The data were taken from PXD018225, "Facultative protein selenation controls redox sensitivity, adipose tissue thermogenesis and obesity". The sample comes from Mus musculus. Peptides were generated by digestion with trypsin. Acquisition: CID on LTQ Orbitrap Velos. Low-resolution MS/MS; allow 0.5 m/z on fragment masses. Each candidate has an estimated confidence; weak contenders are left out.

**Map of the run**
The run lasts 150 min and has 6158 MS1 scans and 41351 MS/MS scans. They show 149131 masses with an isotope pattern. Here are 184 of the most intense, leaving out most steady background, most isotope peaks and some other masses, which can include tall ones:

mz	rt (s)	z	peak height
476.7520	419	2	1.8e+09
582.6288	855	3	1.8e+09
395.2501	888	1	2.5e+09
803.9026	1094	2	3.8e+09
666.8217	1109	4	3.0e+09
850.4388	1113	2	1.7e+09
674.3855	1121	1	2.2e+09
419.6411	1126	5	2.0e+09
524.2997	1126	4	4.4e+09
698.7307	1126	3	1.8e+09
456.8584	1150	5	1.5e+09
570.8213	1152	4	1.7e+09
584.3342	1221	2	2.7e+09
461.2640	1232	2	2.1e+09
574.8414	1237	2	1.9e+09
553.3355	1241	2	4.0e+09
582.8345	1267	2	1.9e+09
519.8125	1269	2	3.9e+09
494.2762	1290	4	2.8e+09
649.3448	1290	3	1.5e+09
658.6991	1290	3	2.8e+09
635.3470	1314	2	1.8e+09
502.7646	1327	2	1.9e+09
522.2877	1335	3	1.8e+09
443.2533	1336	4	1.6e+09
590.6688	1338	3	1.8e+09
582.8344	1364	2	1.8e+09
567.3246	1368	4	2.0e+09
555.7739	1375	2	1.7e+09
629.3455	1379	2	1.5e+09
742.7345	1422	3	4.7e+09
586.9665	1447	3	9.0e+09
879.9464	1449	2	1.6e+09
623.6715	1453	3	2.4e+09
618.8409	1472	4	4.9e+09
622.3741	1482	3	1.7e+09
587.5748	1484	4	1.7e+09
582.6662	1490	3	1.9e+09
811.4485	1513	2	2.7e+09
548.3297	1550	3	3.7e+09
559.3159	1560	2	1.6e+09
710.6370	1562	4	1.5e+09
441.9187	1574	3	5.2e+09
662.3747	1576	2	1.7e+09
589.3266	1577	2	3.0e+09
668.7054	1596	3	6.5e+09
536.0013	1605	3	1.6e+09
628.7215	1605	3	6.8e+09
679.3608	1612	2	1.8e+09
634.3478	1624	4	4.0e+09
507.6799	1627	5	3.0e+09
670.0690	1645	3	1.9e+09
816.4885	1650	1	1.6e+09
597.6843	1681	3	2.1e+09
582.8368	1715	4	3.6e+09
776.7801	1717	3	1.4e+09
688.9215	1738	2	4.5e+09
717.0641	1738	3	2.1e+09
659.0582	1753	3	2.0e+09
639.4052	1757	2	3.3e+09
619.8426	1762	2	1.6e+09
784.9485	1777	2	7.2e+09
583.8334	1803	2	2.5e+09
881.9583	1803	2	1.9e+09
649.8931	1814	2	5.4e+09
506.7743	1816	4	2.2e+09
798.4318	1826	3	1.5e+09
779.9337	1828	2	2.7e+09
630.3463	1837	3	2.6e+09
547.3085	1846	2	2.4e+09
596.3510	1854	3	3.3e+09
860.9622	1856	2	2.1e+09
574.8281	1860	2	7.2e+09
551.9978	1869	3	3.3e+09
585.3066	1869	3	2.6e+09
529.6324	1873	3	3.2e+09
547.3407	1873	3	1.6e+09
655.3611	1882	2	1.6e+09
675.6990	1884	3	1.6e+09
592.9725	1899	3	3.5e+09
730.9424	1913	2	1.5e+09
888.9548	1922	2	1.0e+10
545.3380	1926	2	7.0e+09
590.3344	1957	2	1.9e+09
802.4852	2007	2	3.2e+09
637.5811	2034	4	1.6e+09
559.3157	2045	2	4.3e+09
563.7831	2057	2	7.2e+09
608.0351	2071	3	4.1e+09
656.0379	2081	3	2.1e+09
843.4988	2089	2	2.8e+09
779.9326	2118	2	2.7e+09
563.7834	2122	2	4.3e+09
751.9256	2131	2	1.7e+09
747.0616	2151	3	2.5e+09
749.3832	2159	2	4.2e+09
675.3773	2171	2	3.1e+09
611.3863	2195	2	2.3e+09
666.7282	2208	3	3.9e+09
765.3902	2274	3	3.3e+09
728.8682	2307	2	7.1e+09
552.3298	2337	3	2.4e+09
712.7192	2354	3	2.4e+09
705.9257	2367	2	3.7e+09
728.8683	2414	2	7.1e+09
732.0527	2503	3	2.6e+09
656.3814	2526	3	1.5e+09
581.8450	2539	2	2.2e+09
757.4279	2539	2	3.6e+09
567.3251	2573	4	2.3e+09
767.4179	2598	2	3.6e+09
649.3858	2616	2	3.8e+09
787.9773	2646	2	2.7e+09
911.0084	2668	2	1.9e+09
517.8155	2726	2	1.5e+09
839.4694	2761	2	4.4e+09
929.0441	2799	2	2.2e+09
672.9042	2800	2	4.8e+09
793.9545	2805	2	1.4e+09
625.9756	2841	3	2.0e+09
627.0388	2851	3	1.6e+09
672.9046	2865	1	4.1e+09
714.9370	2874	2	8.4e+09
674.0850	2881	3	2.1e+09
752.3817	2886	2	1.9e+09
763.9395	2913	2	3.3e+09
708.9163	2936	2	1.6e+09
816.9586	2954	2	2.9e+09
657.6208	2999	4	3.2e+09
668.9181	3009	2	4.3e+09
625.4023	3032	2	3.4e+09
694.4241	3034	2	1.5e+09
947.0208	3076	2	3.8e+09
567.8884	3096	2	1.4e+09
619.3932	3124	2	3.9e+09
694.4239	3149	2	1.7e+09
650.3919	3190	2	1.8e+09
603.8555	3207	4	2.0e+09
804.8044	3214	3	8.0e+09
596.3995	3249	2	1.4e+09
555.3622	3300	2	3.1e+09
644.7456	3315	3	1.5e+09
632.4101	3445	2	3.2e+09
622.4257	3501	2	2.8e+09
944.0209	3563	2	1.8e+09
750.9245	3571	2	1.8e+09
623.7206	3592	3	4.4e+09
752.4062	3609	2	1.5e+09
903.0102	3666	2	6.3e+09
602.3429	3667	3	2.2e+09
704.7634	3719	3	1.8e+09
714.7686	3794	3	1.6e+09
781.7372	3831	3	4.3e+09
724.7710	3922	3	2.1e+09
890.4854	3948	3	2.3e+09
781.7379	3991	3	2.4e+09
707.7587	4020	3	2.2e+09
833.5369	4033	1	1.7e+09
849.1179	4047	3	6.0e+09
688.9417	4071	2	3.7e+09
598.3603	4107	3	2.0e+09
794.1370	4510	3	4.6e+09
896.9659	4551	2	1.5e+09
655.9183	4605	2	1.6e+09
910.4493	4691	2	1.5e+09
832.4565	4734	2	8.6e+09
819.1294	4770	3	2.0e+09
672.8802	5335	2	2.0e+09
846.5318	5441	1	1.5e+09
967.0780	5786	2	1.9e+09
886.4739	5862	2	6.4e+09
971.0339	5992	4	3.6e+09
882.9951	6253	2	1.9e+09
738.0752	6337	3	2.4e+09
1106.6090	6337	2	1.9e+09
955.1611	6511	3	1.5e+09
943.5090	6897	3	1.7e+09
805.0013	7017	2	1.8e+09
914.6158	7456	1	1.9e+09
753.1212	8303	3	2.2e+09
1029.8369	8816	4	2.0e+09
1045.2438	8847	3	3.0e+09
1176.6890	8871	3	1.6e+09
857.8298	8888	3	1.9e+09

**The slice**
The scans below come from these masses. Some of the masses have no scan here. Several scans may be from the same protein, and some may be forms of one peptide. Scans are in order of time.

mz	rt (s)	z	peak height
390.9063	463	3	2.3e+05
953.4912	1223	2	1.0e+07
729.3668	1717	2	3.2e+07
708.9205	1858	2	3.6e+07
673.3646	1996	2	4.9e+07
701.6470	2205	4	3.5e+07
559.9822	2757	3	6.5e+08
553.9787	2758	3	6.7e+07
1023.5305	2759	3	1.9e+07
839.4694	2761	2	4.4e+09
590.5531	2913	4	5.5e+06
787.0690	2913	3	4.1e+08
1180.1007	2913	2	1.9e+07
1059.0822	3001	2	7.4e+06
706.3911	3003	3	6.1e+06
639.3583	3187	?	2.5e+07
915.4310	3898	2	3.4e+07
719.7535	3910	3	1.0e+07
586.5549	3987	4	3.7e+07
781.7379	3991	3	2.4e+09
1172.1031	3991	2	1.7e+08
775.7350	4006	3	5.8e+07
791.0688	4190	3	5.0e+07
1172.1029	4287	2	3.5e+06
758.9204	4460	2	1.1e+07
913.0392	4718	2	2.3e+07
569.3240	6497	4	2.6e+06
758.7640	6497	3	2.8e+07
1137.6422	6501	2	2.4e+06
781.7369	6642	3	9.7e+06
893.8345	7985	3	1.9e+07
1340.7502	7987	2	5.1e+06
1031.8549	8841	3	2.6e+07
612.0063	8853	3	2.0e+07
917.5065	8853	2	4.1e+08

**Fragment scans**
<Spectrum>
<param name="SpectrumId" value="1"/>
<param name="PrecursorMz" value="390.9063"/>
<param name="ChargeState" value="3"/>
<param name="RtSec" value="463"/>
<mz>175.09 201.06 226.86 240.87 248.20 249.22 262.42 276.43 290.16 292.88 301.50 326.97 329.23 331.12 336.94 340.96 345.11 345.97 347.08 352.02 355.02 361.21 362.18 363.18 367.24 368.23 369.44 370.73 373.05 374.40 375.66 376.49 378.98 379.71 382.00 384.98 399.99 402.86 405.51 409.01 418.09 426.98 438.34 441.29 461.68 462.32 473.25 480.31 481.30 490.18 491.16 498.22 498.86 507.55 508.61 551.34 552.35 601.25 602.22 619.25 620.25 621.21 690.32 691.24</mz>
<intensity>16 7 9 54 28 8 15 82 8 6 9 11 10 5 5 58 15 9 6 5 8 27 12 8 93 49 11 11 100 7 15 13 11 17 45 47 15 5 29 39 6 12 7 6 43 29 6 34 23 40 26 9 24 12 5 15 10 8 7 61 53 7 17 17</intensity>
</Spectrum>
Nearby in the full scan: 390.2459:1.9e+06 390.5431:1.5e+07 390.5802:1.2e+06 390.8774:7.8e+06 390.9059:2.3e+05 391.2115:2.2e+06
Proposed peptides: unknown

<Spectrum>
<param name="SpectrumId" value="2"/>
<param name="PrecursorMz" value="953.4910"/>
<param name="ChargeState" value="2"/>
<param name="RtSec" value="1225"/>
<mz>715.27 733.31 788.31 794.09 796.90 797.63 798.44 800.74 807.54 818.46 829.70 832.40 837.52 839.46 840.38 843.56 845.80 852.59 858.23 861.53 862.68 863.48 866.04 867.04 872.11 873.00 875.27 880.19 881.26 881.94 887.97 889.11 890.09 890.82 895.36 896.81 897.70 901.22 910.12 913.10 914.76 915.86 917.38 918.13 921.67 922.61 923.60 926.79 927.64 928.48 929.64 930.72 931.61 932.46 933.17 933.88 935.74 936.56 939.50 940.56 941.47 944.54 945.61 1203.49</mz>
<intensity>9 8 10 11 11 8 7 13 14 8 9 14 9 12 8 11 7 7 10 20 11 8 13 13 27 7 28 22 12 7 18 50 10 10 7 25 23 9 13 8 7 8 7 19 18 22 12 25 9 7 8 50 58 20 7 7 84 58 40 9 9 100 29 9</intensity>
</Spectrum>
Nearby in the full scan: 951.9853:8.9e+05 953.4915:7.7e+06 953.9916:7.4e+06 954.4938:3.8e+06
Proposed peptides: none found

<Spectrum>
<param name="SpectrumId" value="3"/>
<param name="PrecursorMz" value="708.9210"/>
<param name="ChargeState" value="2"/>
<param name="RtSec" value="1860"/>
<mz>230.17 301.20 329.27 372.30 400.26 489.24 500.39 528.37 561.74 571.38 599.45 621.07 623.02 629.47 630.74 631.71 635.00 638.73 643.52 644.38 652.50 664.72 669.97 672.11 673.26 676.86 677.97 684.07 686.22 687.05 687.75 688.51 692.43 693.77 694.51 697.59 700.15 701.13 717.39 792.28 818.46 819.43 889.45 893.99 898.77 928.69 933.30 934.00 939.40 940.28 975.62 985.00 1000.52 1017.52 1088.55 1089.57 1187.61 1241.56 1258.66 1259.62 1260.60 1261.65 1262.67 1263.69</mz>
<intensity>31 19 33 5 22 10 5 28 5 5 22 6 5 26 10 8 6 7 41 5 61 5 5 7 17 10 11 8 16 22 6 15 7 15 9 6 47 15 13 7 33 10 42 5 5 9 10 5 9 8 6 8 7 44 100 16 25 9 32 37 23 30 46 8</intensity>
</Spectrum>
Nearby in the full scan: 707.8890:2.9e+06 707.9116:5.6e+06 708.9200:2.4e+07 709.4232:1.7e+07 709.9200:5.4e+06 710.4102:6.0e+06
Proposed peptides: {"(+229.16)-VAQATC(+125.05)K(+229.16)L": "near certain"}
Peak annotations: {"y7": 1088.55, "precursor-18^2+": 700.15, "y6": 1017.52, "y5": 889.45, "b7^2+": 643.52, "y4": 818.46, "b1": 329.27, "b3": 528.37, "b4": 599.45, "b2": 400.26, "a1": 301.20, "y7 isotope": 1089.57, "y3": 717.39, "y4 isotope": 819.43, "y2": 489.24, "y6-17": 1000.52, "a2": 372.30, "a4": 571.38}

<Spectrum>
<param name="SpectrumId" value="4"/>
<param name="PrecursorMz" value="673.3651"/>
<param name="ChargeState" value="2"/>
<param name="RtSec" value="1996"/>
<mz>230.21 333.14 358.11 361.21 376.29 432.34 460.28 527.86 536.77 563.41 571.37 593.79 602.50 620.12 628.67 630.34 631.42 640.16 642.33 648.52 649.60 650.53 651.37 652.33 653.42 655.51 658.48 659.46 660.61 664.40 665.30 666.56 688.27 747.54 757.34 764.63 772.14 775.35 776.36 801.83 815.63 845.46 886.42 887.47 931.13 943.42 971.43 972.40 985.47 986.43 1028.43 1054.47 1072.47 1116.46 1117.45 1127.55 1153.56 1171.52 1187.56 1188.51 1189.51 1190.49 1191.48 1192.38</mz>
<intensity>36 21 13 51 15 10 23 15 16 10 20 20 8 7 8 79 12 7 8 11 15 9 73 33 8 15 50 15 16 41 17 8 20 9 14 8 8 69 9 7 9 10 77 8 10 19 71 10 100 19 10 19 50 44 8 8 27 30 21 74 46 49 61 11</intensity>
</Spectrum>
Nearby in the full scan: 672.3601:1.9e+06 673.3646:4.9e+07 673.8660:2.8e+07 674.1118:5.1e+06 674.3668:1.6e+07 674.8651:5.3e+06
Proposed peptides: {"(+229.16)-MVC(+125.05)SPVTVR": "near certain"}
Peak annotations: {"y8": 985.47, "y7": 886.42, "b6": 971.43, "b4": 775.35, "b1": 361.21, "y6": 658.48, "b7": 1072.47, "precursor-18^2+": 664.40, "b8": 1171.52, "b8-18": 1153.56, "b2": 460.28, "a1": 333.14, "y5": 571.37, "b3": 688.27, "y8 isotope": 986.43, "b7-18": 1054.47, "y6 isotope": 659.46, "b4-18": 757.34, "y3-17": 358.11, "a2": 432.34, "b6 isotope": 972.40, "b4 isotope": 776.36, "y7 isotope": 887.47}

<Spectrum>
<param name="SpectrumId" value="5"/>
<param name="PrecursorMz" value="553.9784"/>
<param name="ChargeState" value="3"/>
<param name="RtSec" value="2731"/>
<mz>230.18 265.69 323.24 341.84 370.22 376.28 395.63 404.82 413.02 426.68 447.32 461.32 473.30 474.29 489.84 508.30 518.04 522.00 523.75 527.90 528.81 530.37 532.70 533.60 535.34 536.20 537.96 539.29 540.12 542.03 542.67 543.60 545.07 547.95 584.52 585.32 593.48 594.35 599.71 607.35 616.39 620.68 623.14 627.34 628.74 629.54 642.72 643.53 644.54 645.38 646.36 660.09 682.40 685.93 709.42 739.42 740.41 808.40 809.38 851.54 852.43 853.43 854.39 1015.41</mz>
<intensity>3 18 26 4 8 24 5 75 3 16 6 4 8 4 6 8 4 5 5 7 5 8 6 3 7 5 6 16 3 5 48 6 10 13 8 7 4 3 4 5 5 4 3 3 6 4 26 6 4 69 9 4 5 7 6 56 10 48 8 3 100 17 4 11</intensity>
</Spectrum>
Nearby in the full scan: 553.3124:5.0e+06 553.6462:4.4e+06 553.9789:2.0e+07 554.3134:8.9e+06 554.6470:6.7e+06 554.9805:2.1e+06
Proposed peptides: {"(+229.16)-AAYFGIYD(-18.01)TAK(+229.16)": "toss-up", "(+229.16)-AAYFGIYDT(-18.01)AK(+229.16)": "toss-up"}
The fragments leave the site open.
Peak annotations (top candidate): {"b6": 852.43, "y5^2+": 404.82, "y4": 645.38, "b5": 739.42, "y5": 808.40, "b10^2+": 642.72, "y4^2+": 323.24, "y1": 376.28, "b6 isotope": 853.43, "b6^2+": 426.68, "b7": 1015.41, "b5 isotope": 740.41, "y4 isotope": 646.36, "b5^2+": 370.22, "y5 isotope": 809.38, "y3-18": 530.37, "b7^2+": 508.30, "b3": 535.34, "y7^2+": 489.84, "y2": 447.32, "b4": 682.40, "b9^2+": 607.35, "y6^2+": 461.32, "y4-18": 627.34}

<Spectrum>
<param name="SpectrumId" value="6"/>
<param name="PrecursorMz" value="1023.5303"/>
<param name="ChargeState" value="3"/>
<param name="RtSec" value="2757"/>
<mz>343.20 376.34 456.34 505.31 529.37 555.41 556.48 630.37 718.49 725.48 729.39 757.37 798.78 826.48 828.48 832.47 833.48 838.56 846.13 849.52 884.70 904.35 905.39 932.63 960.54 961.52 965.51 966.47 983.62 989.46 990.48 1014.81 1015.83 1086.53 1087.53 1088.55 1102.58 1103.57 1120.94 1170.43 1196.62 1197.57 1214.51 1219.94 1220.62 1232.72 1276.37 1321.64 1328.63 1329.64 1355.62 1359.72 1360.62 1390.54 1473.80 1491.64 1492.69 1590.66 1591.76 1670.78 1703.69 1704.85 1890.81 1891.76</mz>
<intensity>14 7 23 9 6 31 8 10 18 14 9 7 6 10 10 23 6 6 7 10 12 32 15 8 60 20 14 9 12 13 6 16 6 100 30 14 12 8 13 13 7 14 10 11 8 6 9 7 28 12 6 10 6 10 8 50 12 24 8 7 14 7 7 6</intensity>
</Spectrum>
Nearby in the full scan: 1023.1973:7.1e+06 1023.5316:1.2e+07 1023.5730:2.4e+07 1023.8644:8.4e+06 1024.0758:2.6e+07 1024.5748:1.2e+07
Proposed peptides: {"(+229.16)-EAVC(+125.05)FIPGEGHTLQEHHVVLVEGGR as its M+1 isotope": "very likely", "(+229.16)-EAVC(+125.05)FIPGEGHTLQ(+0.98)EHHVVLVEGGR": "long shot"}
A deamidated peptide is hard to tell from a heavier isotope of the unmodified one.
Peak annotations (top candidate): {"a7": 1086.53, "b5": 904.35, "b5 isotope": 905.39, "y9": 965.51, "b17^2+": 1120.94, "a6": 989.46, "b18^2+": 1170.43, "y16^2+": 884.70, "y10": 1102.58, "b15^2+": 983.62, "b19^2+": 1219.94, "b22^2+": 1390.54, "y12": 1359.72, "y11-17": 1214.51, "y8": 828.48, "y6": 630.37, "y7": 729.39, "y9 isotope": 966.47, "b20^2+": 1276.37, "y10 isotope": 1103.57, "b4": 757.37, "b13-18^2+": 846.13, "y12 isotope": 1360.62, "y24^2+": 1355.62, "b3": 529.37, "b12^2+": 798.78}

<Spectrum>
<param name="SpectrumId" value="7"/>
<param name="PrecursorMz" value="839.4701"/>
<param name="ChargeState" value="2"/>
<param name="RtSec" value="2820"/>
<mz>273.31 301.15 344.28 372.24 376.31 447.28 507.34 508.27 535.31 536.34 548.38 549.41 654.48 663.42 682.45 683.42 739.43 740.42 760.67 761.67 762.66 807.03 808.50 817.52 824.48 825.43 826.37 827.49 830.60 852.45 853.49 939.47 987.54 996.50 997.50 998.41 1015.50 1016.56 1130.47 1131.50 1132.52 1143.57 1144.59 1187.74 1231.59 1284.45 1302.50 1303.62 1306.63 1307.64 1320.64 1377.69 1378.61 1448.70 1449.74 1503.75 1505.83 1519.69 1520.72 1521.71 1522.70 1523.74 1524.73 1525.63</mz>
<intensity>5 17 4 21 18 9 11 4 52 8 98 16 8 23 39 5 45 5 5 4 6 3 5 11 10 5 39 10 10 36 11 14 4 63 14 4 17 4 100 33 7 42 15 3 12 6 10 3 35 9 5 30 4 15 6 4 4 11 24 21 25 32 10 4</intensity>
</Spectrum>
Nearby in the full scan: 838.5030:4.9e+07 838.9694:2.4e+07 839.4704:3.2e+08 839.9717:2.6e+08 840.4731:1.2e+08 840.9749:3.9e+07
Proposed peptides: {"(+229.16)-AAYFGIYDTAK(+229.16)": "near certain"}
Peak annotations: {"b8": 1130.47, "y3": 548.38, "y7": 996.50, "b3": 535.31, "b5": 739.43, "y8": 1143.57, "b4": 682.45, "y5": 826.37, "b6": 852.45, "y9": 1306.63, "b8 isotope": 1131.50, "y10": 1377.69, "y4": 663.42, "b2": 372.24, "y1": 376.31, "b7": 1015.50, "b1": 301.15, "y3 isotope": 549.41, "y8 isotope": 1144.59, "y6": 939.47, "b9": 1231.59, "b6 isotope": 853.49, "a3": 507.34, "b10": 1302.50, "a6": 824.48, "precursor-18^2+": 830.60, "y5 isotope": 827.49, "y2": 447.28, "y9 isotope": 1307.64, "b3 isotope": 536.34, "b4 isotope": 683.42, "b5 isotope": 740.42, "a1": 273.31, "y5-18": 808.50, "y10 isotope": 1378.61, "a2": 344.28, "a7": 987.54, "b7 isotope": 1016.56, "b10 isotope": 1303.62}

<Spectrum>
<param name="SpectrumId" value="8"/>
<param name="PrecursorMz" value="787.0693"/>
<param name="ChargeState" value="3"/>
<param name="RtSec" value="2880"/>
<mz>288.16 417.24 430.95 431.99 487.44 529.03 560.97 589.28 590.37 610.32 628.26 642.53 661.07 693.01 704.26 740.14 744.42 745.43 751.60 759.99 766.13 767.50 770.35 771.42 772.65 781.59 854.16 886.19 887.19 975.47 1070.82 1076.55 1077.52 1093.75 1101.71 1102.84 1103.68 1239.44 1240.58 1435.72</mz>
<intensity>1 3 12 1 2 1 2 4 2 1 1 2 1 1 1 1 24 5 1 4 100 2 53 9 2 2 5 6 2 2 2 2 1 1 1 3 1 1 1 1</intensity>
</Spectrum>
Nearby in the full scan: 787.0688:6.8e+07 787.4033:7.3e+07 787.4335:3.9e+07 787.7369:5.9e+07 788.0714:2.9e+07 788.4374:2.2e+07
Proposed peptides: {"(+229.16)-K(+229.16)GTDIM(+15.99)YTGTLDC(+125.05)WR": "near certain"}
Peak annotations: {"b4^2+": 430.95, "b12^2+": 886.19, "y3": 589.28, "b6-18": 1102.84, "b6^2+": 560.97, "b5^2+": 487.44, "y3 isotope": 590.37, "y8": 1076.55, "y7": 975.47, "b6-18 isotope": 1103.68, "y8 isotope": 1077.52}

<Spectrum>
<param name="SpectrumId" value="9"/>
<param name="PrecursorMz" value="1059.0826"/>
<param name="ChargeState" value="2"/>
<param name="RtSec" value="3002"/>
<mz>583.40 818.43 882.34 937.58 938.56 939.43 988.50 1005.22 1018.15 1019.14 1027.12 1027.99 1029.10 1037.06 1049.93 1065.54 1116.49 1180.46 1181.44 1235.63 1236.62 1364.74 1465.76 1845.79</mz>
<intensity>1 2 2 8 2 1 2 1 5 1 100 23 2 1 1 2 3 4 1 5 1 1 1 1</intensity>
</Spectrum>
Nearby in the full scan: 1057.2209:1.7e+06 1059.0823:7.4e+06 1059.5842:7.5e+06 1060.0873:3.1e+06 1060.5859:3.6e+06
Proposed peptides: {"(+229.16)-TSSM(+15.99)TEGLQPASVVVLPR": "very likely"}
Peak annotations: {"y9": 937.58, "y12": 1235.63, "b9": 1180.46, "y9 isotope": 938.56, "b6": 882.34, "b9 isotope": 1181.44, "y12 isotope": 1236.62, "y5": 583.40}

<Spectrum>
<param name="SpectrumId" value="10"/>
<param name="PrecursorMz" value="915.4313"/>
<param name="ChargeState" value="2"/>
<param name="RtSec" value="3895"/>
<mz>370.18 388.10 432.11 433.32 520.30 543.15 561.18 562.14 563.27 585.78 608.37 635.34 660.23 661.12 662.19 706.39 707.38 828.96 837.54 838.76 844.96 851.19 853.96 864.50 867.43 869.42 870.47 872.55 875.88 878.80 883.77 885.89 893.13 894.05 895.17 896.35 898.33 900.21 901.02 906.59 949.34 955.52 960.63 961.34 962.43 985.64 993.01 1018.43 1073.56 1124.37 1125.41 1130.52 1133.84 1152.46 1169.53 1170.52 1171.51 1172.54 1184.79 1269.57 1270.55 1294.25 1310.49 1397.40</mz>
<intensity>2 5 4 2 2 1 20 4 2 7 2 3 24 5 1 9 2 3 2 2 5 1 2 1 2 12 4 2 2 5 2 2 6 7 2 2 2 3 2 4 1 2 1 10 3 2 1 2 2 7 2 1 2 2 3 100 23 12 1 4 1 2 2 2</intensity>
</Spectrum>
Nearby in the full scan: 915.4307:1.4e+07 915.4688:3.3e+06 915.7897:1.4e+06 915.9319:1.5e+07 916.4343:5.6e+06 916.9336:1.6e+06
Proposed peptides: {"(+42.01)-MEEEVPGFYGESGK(+229.16)": "near certain"}
Peak annotations: {"y9": 1170.52, "b5": 660.23, "y9 isotope": 1171.51, "b4": 561.18, "y6": 869.42, "b8": 961.34, "y5": 706.39, "y9^2+": 585.78, "b9": 1124.37, "b5 isotope": 661.12, "y10": 1269.57, "precursor-18^2+": 906.59, "b3": 432.11, "b4 isotope": 562.14, "y6 isotope": 870.47, "y13^2+": 828.96, "y10^2+": 635.34, "b8 isotope": 962.43, "y8": 1073.56, "b12": 1397.40, "y5 isotope": 707.38, "b9 isotope": 1125.41, "y3": 520.30, "b11": 1310.49, "y10 isotope": 1270.55}

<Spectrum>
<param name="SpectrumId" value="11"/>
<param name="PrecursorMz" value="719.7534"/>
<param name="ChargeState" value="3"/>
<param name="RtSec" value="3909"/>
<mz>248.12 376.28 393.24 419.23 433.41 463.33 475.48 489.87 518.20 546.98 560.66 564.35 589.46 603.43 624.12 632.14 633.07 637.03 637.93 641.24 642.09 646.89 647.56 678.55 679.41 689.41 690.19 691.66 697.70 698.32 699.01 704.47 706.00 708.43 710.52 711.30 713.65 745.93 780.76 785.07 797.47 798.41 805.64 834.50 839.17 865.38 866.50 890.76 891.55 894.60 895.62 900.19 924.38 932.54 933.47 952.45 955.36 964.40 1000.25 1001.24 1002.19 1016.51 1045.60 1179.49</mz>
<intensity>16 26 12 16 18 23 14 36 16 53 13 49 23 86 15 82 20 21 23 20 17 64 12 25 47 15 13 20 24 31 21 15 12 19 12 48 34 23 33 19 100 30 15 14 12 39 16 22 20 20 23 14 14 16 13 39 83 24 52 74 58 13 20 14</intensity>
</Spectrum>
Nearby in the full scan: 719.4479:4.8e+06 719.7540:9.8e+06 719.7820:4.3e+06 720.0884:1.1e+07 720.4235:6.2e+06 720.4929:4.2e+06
Proposed peptides: {"(+229.16)-K(+229.16)MFIGGLSWDTSK(+229.16)": "near certain"}
Peak annotations: {"b10^2+": 797.47, "b7^2+": 603.43, "y10^2+ or b8^2+": 646.89, "b6^2+": 546.98, "y3": 564.35, "y4": 679.41, "y6": 952.45, "y5": 865.38, "b4^2+": 489.87, "precursor-18^3+": 713.65, "y1": 376.28, "y2": 463.33, "b8-18^2+ or y10-18^2+": 637.93, "b3^2+ or y5^2+": 433.41, "y5 isotope": 866.50, "y9": 1179.49, "b11-18^2+": 839.17}

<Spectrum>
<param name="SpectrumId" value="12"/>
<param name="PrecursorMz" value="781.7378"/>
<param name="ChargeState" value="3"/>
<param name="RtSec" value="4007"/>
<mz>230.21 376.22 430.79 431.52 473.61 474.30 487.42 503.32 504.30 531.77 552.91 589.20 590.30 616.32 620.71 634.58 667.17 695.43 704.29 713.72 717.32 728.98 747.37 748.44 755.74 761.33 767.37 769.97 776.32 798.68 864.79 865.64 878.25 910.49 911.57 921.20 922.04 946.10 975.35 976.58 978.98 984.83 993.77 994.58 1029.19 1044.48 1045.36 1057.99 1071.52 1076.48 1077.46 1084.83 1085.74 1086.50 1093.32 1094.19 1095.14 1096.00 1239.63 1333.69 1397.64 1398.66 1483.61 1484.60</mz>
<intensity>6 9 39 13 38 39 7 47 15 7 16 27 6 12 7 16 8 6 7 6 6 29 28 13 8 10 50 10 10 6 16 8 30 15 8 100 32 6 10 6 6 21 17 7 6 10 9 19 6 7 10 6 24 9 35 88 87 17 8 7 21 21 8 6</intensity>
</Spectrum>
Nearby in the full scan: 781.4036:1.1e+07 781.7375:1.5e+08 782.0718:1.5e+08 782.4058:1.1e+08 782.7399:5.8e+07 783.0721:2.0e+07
Proposed peptides: {"(+229.16)-GTDIMYTGTLDC(+125.05)WRK(+229.16)": "very likely"}
Peak annotations: {"y12^2+": 921.20, "b3": 503.32, "y4^2+": 473.61, "b5": 747.37, "b11 isotope": 1398.66, "b11": 1397.64, "b14^2+": 984.83, "y11^2+": 864.79, "b3 isotope": 504.30, "b6": 910.49, "b5 isotope": 748.44, "b4": 616.32, "y5-17": 1044.48, "b14-18^2+": 975.35, "y1": 376.22, "b6 isotope": 911.57, "y8^2+": 667.17, "y14^2+": 1029.19, "y13^2+": 978.98, "y9^2+": 717.32}

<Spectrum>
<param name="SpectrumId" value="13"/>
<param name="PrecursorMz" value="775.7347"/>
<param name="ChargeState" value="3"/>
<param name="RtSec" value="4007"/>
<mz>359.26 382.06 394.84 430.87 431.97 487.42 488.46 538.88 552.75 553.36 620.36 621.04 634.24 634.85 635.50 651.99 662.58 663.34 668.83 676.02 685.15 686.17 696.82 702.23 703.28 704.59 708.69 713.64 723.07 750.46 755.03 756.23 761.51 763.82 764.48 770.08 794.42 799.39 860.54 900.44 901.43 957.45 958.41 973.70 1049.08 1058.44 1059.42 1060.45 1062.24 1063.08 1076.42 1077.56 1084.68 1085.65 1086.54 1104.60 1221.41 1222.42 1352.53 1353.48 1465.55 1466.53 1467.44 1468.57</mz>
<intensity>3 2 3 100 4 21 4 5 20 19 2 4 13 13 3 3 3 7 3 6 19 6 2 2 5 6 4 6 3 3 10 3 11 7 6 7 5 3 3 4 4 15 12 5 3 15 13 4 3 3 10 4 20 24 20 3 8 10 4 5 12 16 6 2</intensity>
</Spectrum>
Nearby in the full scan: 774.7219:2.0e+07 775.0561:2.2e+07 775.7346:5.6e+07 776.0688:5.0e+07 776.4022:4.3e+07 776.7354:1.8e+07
Proposed peptides: {"(+229.16)-K(+229.16)GTDIMYTGTLD(-18.01)C(+125.05)WR": "likely", "(+229.16)-K(+229.16)GTDIMYTGT(-18.01)LDC(+125.05)WR": "long shot"}
The fragments leave the site open.
Peak annotations (top candidate): {"b4^2+": 430.87, "b5^2+": 487.42, "b6^2+": 552.75, "b8^2+": 685.15, "y8": 1058.44, "y7": 957.45, "b7^2+": 634.85, "y8 isotope": 1059.42, "y11": 1465.55, "b10-18^2+": 755.03, "b14^2+": 1076.42, "y9": 1221.41, "b10^2+": 763.82, "y6": 900.44, "y10": 1352.53, "y5": 799.39, "b6": 1104.60, "b4": 860.54}

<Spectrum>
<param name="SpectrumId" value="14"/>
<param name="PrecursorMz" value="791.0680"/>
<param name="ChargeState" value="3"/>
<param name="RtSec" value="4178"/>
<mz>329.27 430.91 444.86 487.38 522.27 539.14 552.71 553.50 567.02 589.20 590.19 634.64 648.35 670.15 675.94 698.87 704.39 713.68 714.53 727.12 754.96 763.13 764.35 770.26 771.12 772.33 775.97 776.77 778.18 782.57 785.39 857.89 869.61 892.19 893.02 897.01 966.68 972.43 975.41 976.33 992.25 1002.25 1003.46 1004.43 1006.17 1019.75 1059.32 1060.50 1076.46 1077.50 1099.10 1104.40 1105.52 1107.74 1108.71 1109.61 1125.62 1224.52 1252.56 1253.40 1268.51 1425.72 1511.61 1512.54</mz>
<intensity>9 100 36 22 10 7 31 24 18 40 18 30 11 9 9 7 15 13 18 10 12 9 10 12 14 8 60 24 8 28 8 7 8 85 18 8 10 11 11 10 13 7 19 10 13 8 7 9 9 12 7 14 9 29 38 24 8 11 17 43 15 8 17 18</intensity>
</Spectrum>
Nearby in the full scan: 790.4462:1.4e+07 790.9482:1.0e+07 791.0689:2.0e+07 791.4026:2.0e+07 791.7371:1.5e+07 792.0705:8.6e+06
Proposed peptides: unidentified

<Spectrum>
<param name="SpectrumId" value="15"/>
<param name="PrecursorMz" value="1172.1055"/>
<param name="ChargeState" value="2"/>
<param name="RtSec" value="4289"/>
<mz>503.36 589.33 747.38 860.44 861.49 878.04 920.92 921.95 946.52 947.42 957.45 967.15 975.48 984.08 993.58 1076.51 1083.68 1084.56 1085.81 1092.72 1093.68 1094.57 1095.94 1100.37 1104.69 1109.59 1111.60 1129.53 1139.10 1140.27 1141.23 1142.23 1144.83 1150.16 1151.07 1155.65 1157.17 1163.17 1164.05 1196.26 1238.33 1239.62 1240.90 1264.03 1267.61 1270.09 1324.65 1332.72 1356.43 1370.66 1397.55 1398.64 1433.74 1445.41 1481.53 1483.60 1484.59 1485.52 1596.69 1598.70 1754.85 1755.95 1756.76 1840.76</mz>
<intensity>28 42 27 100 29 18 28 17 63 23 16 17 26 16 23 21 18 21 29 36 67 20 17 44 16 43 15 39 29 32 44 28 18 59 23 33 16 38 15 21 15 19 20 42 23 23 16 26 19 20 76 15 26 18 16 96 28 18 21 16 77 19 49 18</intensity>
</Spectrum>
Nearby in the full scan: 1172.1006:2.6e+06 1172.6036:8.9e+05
Against scan 8, the neutral mass is about 15.99 Da lighter. Shared peaks include that scan's y3 and y7. Shifted by that mass, divided by the ion's charge: that scan's b12^2+ to 878.04.
Proposed peptides: {"(+229.16)-K(+229.16)GTDIMYTGTLDC(+125.05)WR": "near certain"}
Peak annotations: {"b4": 860.44, "y11": 1483.60, "b12": 1754.85, "y14": 1756.76, "y3": 589.33, "precursor-18^2+": 1163.17, "b4 isotope": 861.49, "y11 isotope": 1484.59, "y7": 975.48, "b7": 1267.61, "y8 or a6": 1076.51, "y10": 1370.66, "b12 isotope": 1755.95, "y9 or a7": 1239.62, "b12^2+": 878.04, "y7-18": 957.45, "y12": 1598.70, "b6": 1104.69}

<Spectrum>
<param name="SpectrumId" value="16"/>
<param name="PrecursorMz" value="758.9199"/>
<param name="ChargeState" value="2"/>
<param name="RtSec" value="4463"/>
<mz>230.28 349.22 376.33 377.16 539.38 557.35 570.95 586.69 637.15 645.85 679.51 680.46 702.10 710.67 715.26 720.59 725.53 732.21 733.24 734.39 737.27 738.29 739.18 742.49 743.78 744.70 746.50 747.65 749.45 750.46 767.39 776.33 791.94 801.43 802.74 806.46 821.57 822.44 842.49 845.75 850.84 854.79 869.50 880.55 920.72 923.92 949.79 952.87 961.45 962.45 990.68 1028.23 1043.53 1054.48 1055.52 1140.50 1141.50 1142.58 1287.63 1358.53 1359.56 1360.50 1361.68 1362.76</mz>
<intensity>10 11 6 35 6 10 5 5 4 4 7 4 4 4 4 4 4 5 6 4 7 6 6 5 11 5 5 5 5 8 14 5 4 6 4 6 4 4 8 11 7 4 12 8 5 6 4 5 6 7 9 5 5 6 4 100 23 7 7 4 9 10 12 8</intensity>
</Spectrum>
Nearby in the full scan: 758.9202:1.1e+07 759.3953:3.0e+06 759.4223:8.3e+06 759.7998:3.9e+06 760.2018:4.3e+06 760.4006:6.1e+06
Proposed peptides: {"(+229.16)-FPYLC(+125.05)YK(+229.16)": "near certain"}
Peak annotations: {"y6": 1140.50, "b1": 377.16, "y3": 767.39, "a1": 349.22, "y4": 880.55, "b4": 750.46, "y2": 539.38, "y1": 376.33, "y5": 1043.53, "y6^2+": 570.95, "y3-18": 749.45}

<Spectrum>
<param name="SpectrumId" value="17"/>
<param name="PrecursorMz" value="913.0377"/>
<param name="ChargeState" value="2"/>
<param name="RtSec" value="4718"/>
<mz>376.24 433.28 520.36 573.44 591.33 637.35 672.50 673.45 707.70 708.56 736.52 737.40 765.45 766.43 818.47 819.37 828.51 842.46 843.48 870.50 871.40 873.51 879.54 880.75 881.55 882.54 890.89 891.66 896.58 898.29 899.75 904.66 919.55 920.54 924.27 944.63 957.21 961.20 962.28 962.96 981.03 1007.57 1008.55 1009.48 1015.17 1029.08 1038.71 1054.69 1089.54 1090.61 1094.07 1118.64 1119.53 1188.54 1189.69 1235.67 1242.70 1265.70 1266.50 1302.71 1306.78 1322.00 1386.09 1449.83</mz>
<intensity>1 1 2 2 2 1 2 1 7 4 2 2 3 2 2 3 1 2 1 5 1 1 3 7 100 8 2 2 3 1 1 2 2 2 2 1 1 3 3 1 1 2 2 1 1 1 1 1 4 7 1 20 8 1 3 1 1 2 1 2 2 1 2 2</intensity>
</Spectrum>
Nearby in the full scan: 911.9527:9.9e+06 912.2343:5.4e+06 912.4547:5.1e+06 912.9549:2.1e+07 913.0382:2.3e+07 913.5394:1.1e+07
Proposed peptides: {"(+229.16)-M(+15.99)FLVGLTGGIASGK(+229.16)": "very likely"}
Peak annotations: {"y10": 1089.54, "a5": 765.45, "y8": 919.55}

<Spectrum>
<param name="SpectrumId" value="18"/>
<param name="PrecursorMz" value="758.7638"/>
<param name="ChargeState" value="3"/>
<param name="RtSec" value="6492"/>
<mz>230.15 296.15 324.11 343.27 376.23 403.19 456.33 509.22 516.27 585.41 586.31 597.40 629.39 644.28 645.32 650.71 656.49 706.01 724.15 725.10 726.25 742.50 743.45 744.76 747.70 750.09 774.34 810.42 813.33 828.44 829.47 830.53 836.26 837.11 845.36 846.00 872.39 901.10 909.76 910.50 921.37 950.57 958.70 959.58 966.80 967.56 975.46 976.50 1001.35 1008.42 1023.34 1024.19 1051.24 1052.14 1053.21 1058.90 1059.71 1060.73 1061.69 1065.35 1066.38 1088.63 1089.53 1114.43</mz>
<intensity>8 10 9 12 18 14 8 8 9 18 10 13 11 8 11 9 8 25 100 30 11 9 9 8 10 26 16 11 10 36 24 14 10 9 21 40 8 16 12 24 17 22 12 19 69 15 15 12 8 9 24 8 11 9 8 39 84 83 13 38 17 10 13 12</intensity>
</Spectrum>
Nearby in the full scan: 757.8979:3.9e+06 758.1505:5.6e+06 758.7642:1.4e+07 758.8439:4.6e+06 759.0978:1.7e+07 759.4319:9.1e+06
Proposed peptides: {"(+229.16)-LLEAGDFIC(+125.05)QALNRK(+229.16)": "near certain"}
Peak annotations: {"y9^2+": 724.15, "y14^2+": 966.80, "b6": 828.44, "b6 isotope": 829.47, "y12^2+": 845.36, "y1": 376.23, "b3": 585.41, "b7": 975.46, "y6": 958.70, "b1": 343.27, "b6-18 or y11^2+": 810.42, "y3-17": 629.39, "b8": 1088.63, "b2": 456.33, "b4": 656.49}

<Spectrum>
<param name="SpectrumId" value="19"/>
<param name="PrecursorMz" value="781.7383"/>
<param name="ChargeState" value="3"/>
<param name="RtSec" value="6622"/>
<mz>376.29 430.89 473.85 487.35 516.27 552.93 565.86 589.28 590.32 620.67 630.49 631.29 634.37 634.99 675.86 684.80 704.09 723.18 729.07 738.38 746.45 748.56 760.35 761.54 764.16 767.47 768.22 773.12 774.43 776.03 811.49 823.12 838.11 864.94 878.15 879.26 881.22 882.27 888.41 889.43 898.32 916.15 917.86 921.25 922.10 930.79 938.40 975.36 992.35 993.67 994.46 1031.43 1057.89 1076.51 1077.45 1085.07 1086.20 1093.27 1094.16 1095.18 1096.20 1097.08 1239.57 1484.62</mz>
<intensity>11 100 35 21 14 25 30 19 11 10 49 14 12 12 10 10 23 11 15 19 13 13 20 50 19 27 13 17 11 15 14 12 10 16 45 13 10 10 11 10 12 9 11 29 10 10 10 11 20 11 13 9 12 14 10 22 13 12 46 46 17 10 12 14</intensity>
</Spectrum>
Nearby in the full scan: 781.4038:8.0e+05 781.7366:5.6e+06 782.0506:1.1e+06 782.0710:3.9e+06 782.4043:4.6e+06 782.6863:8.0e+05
Same neutral mass as scan 15, at another charge, but 39 min later. The peaks in common include scan 15's b12^2+, y3 and y7.
Proposed peptides: {"(+229.16)-K(+229.16)GTDIMYTGTLDC(+125.05)WR": "near certain"}
Peak annotations: {"b4^2+": 430.89, "b12^2+": 878.15, "b6^2+": 552.93, "y4": 704.09, "b14^2+": 1085.07, "b5^2+": 487.35, "b13^2+": 992.35, "y3": 589.28, "b10^2+": 764.16, "precursor-18^3+": 776.03, "y8": 1076.51, "b11-18^2+": 811.49, "b7^2+": 634.37, "y9": 1239.57, "y7": 975.36, "y8 isotope": 1077.45, "y9^2+": 620.67, "b8^2+": 684.80}

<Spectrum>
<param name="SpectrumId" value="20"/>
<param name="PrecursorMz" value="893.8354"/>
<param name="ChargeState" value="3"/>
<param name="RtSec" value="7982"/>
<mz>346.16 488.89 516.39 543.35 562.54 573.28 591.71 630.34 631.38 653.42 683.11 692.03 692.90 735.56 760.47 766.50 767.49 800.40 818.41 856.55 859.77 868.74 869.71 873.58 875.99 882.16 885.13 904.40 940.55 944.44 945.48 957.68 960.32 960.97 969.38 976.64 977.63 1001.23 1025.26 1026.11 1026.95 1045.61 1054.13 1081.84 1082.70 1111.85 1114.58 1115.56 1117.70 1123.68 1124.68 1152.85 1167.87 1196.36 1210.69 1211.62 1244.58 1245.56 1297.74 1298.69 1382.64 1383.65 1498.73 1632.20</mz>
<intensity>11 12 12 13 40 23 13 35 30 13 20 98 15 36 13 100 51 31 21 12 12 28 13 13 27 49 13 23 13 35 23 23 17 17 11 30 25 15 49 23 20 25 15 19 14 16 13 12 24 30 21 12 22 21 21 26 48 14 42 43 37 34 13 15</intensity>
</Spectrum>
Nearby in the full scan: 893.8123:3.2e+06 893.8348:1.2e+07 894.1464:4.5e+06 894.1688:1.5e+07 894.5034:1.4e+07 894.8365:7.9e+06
Proposed peptides: {"(+229.16)-PVGGLLPLFSSPGGGGLGSGLGGGLGGGR": "very likely"}
Peak annotations: {"b6": 766.50, "y18^2+": 692.03, "b6 isotope": 767.49, "b21^2+": 1025.26, "b11 isotope": 1298.69, "b11": 1297.74, "b9^2+": 562.54, "y18": 1382.64, "y19^2+": 735.56, "y12": 944.44, "y8": 630.34, "y18 isotope": 1383.65, "y10": 800.40, "b9": 1123.68, "b8": 976.64, "b17^2+": 868.74, "y16-17": 1211.62, "y7": 573.28, "y23^2+": 957.68, "y12 isotope": 945.48, "b25^2+": 1167.87, "b10": 1210.69, "b26^2+": 1196.36, "b9 isotope": 1124.68, "b22^2+": 1054.13, "y14": 1114.58, "b5": 653.42, "b19^2+": 940.55, "y6": 516.39, "y4": 346.16}

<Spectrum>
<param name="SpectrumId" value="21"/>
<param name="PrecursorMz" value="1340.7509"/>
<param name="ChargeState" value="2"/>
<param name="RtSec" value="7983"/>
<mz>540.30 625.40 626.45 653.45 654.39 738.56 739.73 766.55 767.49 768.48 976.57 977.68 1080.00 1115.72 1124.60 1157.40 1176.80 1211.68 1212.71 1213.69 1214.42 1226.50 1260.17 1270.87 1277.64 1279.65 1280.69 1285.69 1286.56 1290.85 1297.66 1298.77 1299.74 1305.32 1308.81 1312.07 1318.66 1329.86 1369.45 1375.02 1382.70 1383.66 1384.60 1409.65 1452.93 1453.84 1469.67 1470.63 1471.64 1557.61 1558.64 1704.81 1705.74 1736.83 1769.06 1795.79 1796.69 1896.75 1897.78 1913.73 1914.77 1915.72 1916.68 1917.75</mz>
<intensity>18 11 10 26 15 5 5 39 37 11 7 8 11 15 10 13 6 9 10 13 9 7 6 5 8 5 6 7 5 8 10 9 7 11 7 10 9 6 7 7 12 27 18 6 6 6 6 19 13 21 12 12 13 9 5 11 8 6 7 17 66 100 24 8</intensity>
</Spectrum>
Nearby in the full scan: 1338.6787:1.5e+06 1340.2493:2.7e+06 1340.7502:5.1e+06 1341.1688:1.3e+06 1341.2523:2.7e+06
Proposed peptides: {"(+229.16)-PVGGLLPLFSSPGGGGLGSGLGGGLGGGR as its M+1 isotope": "very likely"}
Peak annotations: {"b6": 766.55, "b5": 653.45, "b4": 540.30, "y18": 1382.70, "a5": 625.40, "b11": 1297.66, "y16-17": 1211.68, "b11 isotope": 1298.77, "b8": 976.57, "y17": 1285.69, "b11-17": 1280.69, "y19": 1469.67, "y17 isotope": 1286.56, "b11-18": 1279.65, "a6": 738.56}

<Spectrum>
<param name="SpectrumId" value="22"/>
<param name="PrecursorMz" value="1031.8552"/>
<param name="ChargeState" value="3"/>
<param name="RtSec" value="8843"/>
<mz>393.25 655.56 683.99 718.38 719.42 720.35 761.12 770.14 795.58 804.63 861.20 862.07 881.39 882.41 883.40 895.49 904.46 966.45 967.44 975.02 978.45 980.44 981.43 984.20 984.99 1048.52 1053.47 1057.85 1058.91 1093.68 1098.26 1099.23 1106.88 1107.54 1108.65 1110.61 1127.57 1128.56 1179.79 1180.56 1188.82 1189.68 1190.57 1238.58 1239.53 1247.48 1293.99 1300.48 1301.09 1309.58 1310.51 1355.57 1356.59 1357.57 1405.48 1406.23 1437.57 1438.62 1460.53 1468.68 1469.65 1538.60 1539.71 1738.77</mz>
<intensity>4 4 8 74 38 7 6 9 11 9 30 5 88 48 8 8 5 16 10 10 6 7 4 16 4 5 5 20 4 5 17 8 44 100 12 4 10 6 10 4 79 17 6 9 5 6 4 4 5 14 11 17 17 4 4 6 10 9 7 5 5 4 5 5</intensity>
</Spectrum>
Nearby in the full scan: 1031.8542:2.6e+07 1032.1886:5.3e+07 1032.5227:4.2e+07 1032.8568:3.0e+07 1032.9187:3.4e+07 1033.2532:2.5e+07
Proposed peptides: {"(+229.16)-YFAGNLASGGAAGATSLC(+125.05)FVYPLDFAR": "near certain"}
Peak annotations: {"b20^2+": 1107.54, "y7": 881.39, "b21^2+": 1188.82, "y6": 718.38, "y7 isotope": 882.41, "b17-18^2+": 861.20, "b19^2+": 1057.85, "b20-18^2+": 1098.26, "y10": 1355.57, "y10 isotope": 1356.59, "b7": 966.45, "b18^2+": 984.20, "b12": 1309.58, "b12 isotope": 1310.51, "b21-18^2+": 1179.79, "b18-18^2+": 975.02, "y9": 1127.57, "b14": 1437.57, "b7 isotope": 967.44, "b15^2+": 770.14, "b16-18^2+": 804.63, "b11": 1238.58, "b14 isotope": 1438.62, "b6": 895.49, "b13^2+": 683.99, "y8": 980.44, "y9 isotope": 1128.56, "y11": 1468.68, "b8": 1053.47, "b11 isotope": 1239.53, "b19-18^2+": 1048.52, "b17": 1738.77, "y11 isotope": 1469.65, "y8 isotope": 981.43, "b9": 1110.61}

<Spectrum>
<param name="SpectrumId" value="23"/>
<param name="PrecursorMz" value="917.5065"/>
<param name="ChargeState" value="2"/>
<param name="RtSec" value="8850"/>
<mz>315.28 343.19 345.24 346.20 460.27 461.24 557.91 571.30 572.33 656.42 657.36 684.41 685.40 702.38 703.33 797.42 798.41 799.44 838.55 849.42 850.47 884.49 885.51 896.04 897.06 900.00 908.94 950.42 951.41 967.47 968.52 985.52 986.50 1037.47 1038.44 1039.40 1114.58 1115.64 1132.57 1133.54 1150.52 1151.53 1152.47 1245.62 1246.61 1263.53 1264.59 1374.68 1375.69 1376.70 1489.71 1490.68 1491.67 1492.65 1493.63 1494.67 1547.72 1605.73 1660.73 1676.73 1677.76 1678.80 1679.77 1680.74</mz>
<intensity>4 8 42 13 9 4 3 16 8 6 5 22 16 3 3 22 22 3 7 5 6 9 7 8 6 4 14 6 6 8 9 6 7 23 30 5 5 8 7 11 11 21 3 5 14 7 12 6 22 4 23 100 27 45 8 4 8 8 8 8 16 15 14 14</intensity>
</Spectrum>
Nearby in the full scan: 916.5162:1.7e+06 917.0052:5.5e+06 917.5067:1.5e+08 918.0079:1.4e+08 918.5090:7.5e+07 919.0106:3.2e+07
Proposed peptides: {"(+229.16)-LC(+125.05)LISTFLEDGIR": "near certain"}
Peak annotations: {"y3": 345.24, "y12": 1491.67, "b10": 1489.71, "y9": 1037.47, "b4": 797.42, "b3": 684.41, "b2": 571.30, "y11-17": 1246.61, "y10": 1150.52, "y10-17": 1133.54, "b6-17": 968.52, "y4": 460.27, "b5": 884.49, "b1": 343.19, "b2 isotope": 572.33, "b6-18": 967.47, "y11": 1263.53, "y8": 950.42, "a3": 656.42, "b9": 1374.68, "b6": 985.52, "b7-18": 1114.58, "y7": 849.42, "y4 isotope": 461.24, "a1": 315.28, "y6": 702.38}

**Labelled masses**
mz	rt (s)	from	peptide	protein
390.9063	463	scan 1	unlabelled	-
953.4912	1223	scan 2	unlabelled	-
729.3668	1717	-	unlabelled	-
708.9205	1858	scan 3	(+229.16)-VAQATC(+125.05)K(+229.16)L	Hmgcl
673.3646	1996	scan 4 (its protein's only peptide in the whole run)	(+229.16)-MVC(+125.05)SPVTVR	Pom121 (rests on one peptide)
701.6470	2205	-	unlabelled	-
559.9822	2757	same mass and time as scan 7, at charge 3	(+229.16)-AAYFGIYDTAK(+229.16)	Slc25a5
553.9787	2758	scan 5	(+229.16)-AAYFGIYD(-18.01)TAK(+229.16) (site uncertain)	Slc25a5
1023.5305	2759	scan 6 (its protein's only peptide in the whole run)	(+229.16)-EAVC(+125.05)FIPGEGHTLQEHHVVLVEGGR as its M+1 isotope	Mrps12 (rests on one peptide)
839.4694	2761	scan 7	(+229.16)-AAYFGIYDTAK(+229.16)	Slc25a5
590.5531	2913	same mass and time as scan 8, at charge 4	(+229.16)-K(+229.16)GTDIM(+15.99)YTGTLDC(+125.05)WR	Slc25a5
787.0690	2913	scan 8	(+229.16)-K(+229.16)GTDIM(+15.99)YTGTLDC(+125.05)WR	Slc25a5
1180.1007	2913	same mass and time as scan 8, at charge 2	(+229.16)-K(+229.16)GTDIM(+15.99)YTGTLDC(+125.05)WR	Slc25a5
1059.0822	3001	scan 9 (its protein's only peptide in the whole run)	(+229.16)-TSSM(+15.99)TEGLQPASVVVLPR	Dglucy (rests on one peptide)
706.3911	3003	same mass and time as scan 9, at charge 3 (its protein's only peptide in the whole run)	(+229.16)-TSSM(+15.99)TEGLQPASVVVLPR	Dglucy (rests on one peptide)
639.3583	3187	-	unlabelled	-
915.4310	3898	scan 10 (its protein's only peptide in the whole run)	(+42.01)-MEEEVPGFYGESGK(+229.16)	Rcbtb2 (rests on one peptide)
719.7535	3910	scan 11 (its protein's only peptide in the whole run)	(+229.16)-K(+229.16)MFIGGLSWDTSK(+229.16)	Hnrnpdl (rests on one peptide)
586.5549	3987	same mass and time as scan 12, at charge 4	(+229.16)-GTDIMYTGTLDC(+125.05)WRK(+229.16)	Slc25a5
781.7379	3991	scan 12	(+229.16)-GTDIMYTGTLDC(+125.05)WRK(+229.16)	Slc25a5
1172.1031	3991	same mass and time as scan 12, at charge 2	(+229.16)-GTDIMYTGTLDC(+125.05)WRK(+229.16)	Slc25a5
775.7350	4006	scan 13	(+229.16)-K(+229.16)GTDIMYTGTLD(-18.01)C(+125.05)WR (site uncertain)	Slc25a5
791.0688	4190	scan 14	unlabelled	-
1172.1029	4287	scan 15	(+229.16)-K(+229.16)GTDIMYTGTLDC(+125.05)WR	Slc25a5
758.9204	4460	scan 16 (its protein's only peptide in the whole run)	(+229.16)-FPYLC(+125.05)YK(+229.16)	Slc6a6 (or a close relative) (rests on one peptide)
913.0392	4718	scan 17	(+229.16)-M(+15.99)FLVGLTGGIASGK(+229.16)	Dcakd
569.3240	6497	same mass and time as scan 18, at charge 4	(+229.16)-LLEAGDFIC(+125.05)QALNRK(+229.16)	Hmgcl
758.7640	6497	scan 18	(+229.16)-LLEAGDFIC(+125.05)QALNRK(+229.16)	Hmgcl
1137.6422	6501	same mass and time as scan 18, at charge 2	(+229.16)-LLEAGDFIC(+125.05)QALNRK(+229.16)	Hmgcl
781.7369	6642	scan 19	(+229.16)-K(+229.16)GTDIMYTGTLDC(+125.05)WR	Slc25a5
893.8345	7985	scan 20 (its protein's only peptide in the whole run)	(+229.16)-PVGGLLPLFSSPGGGGLGSGLGGGLGGGR	Man1a1 (rests on one peptide)
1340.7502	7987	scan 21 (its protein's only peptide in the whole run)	(+229.16)-PVGGLLPLFSSPGGGGLGSGLGGGLGGGR as its M+1 isotope	Man1a1 (rests on one peptide)
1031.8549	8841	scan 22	(+229.16)-YFAGNLASGGAAGATSLC(+125.05)FVYPLDFAR	Slc25a5 (or a close relative)
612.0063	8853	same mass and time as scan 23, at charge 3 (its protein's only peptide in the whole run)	(+229.16)-LC(+125.05)LISTFLEDGIR	Surf4 (rests on one peptide)
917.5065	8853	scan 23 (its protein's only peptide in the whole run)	(+229.16)-LC(+125.05)LISTFLEDGIR	Surf4 (rests on one peptide)

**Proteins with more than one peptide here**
- Scans 3 and 18: 2 peptides of Hydroxymethylglutaryl-CoA lyase, mitochondrial (Hmgcl, P38060). These scans cover residues 299-313 and 318-325 of its 325 residues.
- Scans 5, 7, 8, 12, 13, 15, 19 and 22: 4 peptides of ADP/ATP translocase 2 (Slc25a5, P51881). These scans cover residues 112-138, 189-199 and 245-260 of its 298 residues. 1 of the peptides could also come from a close relative.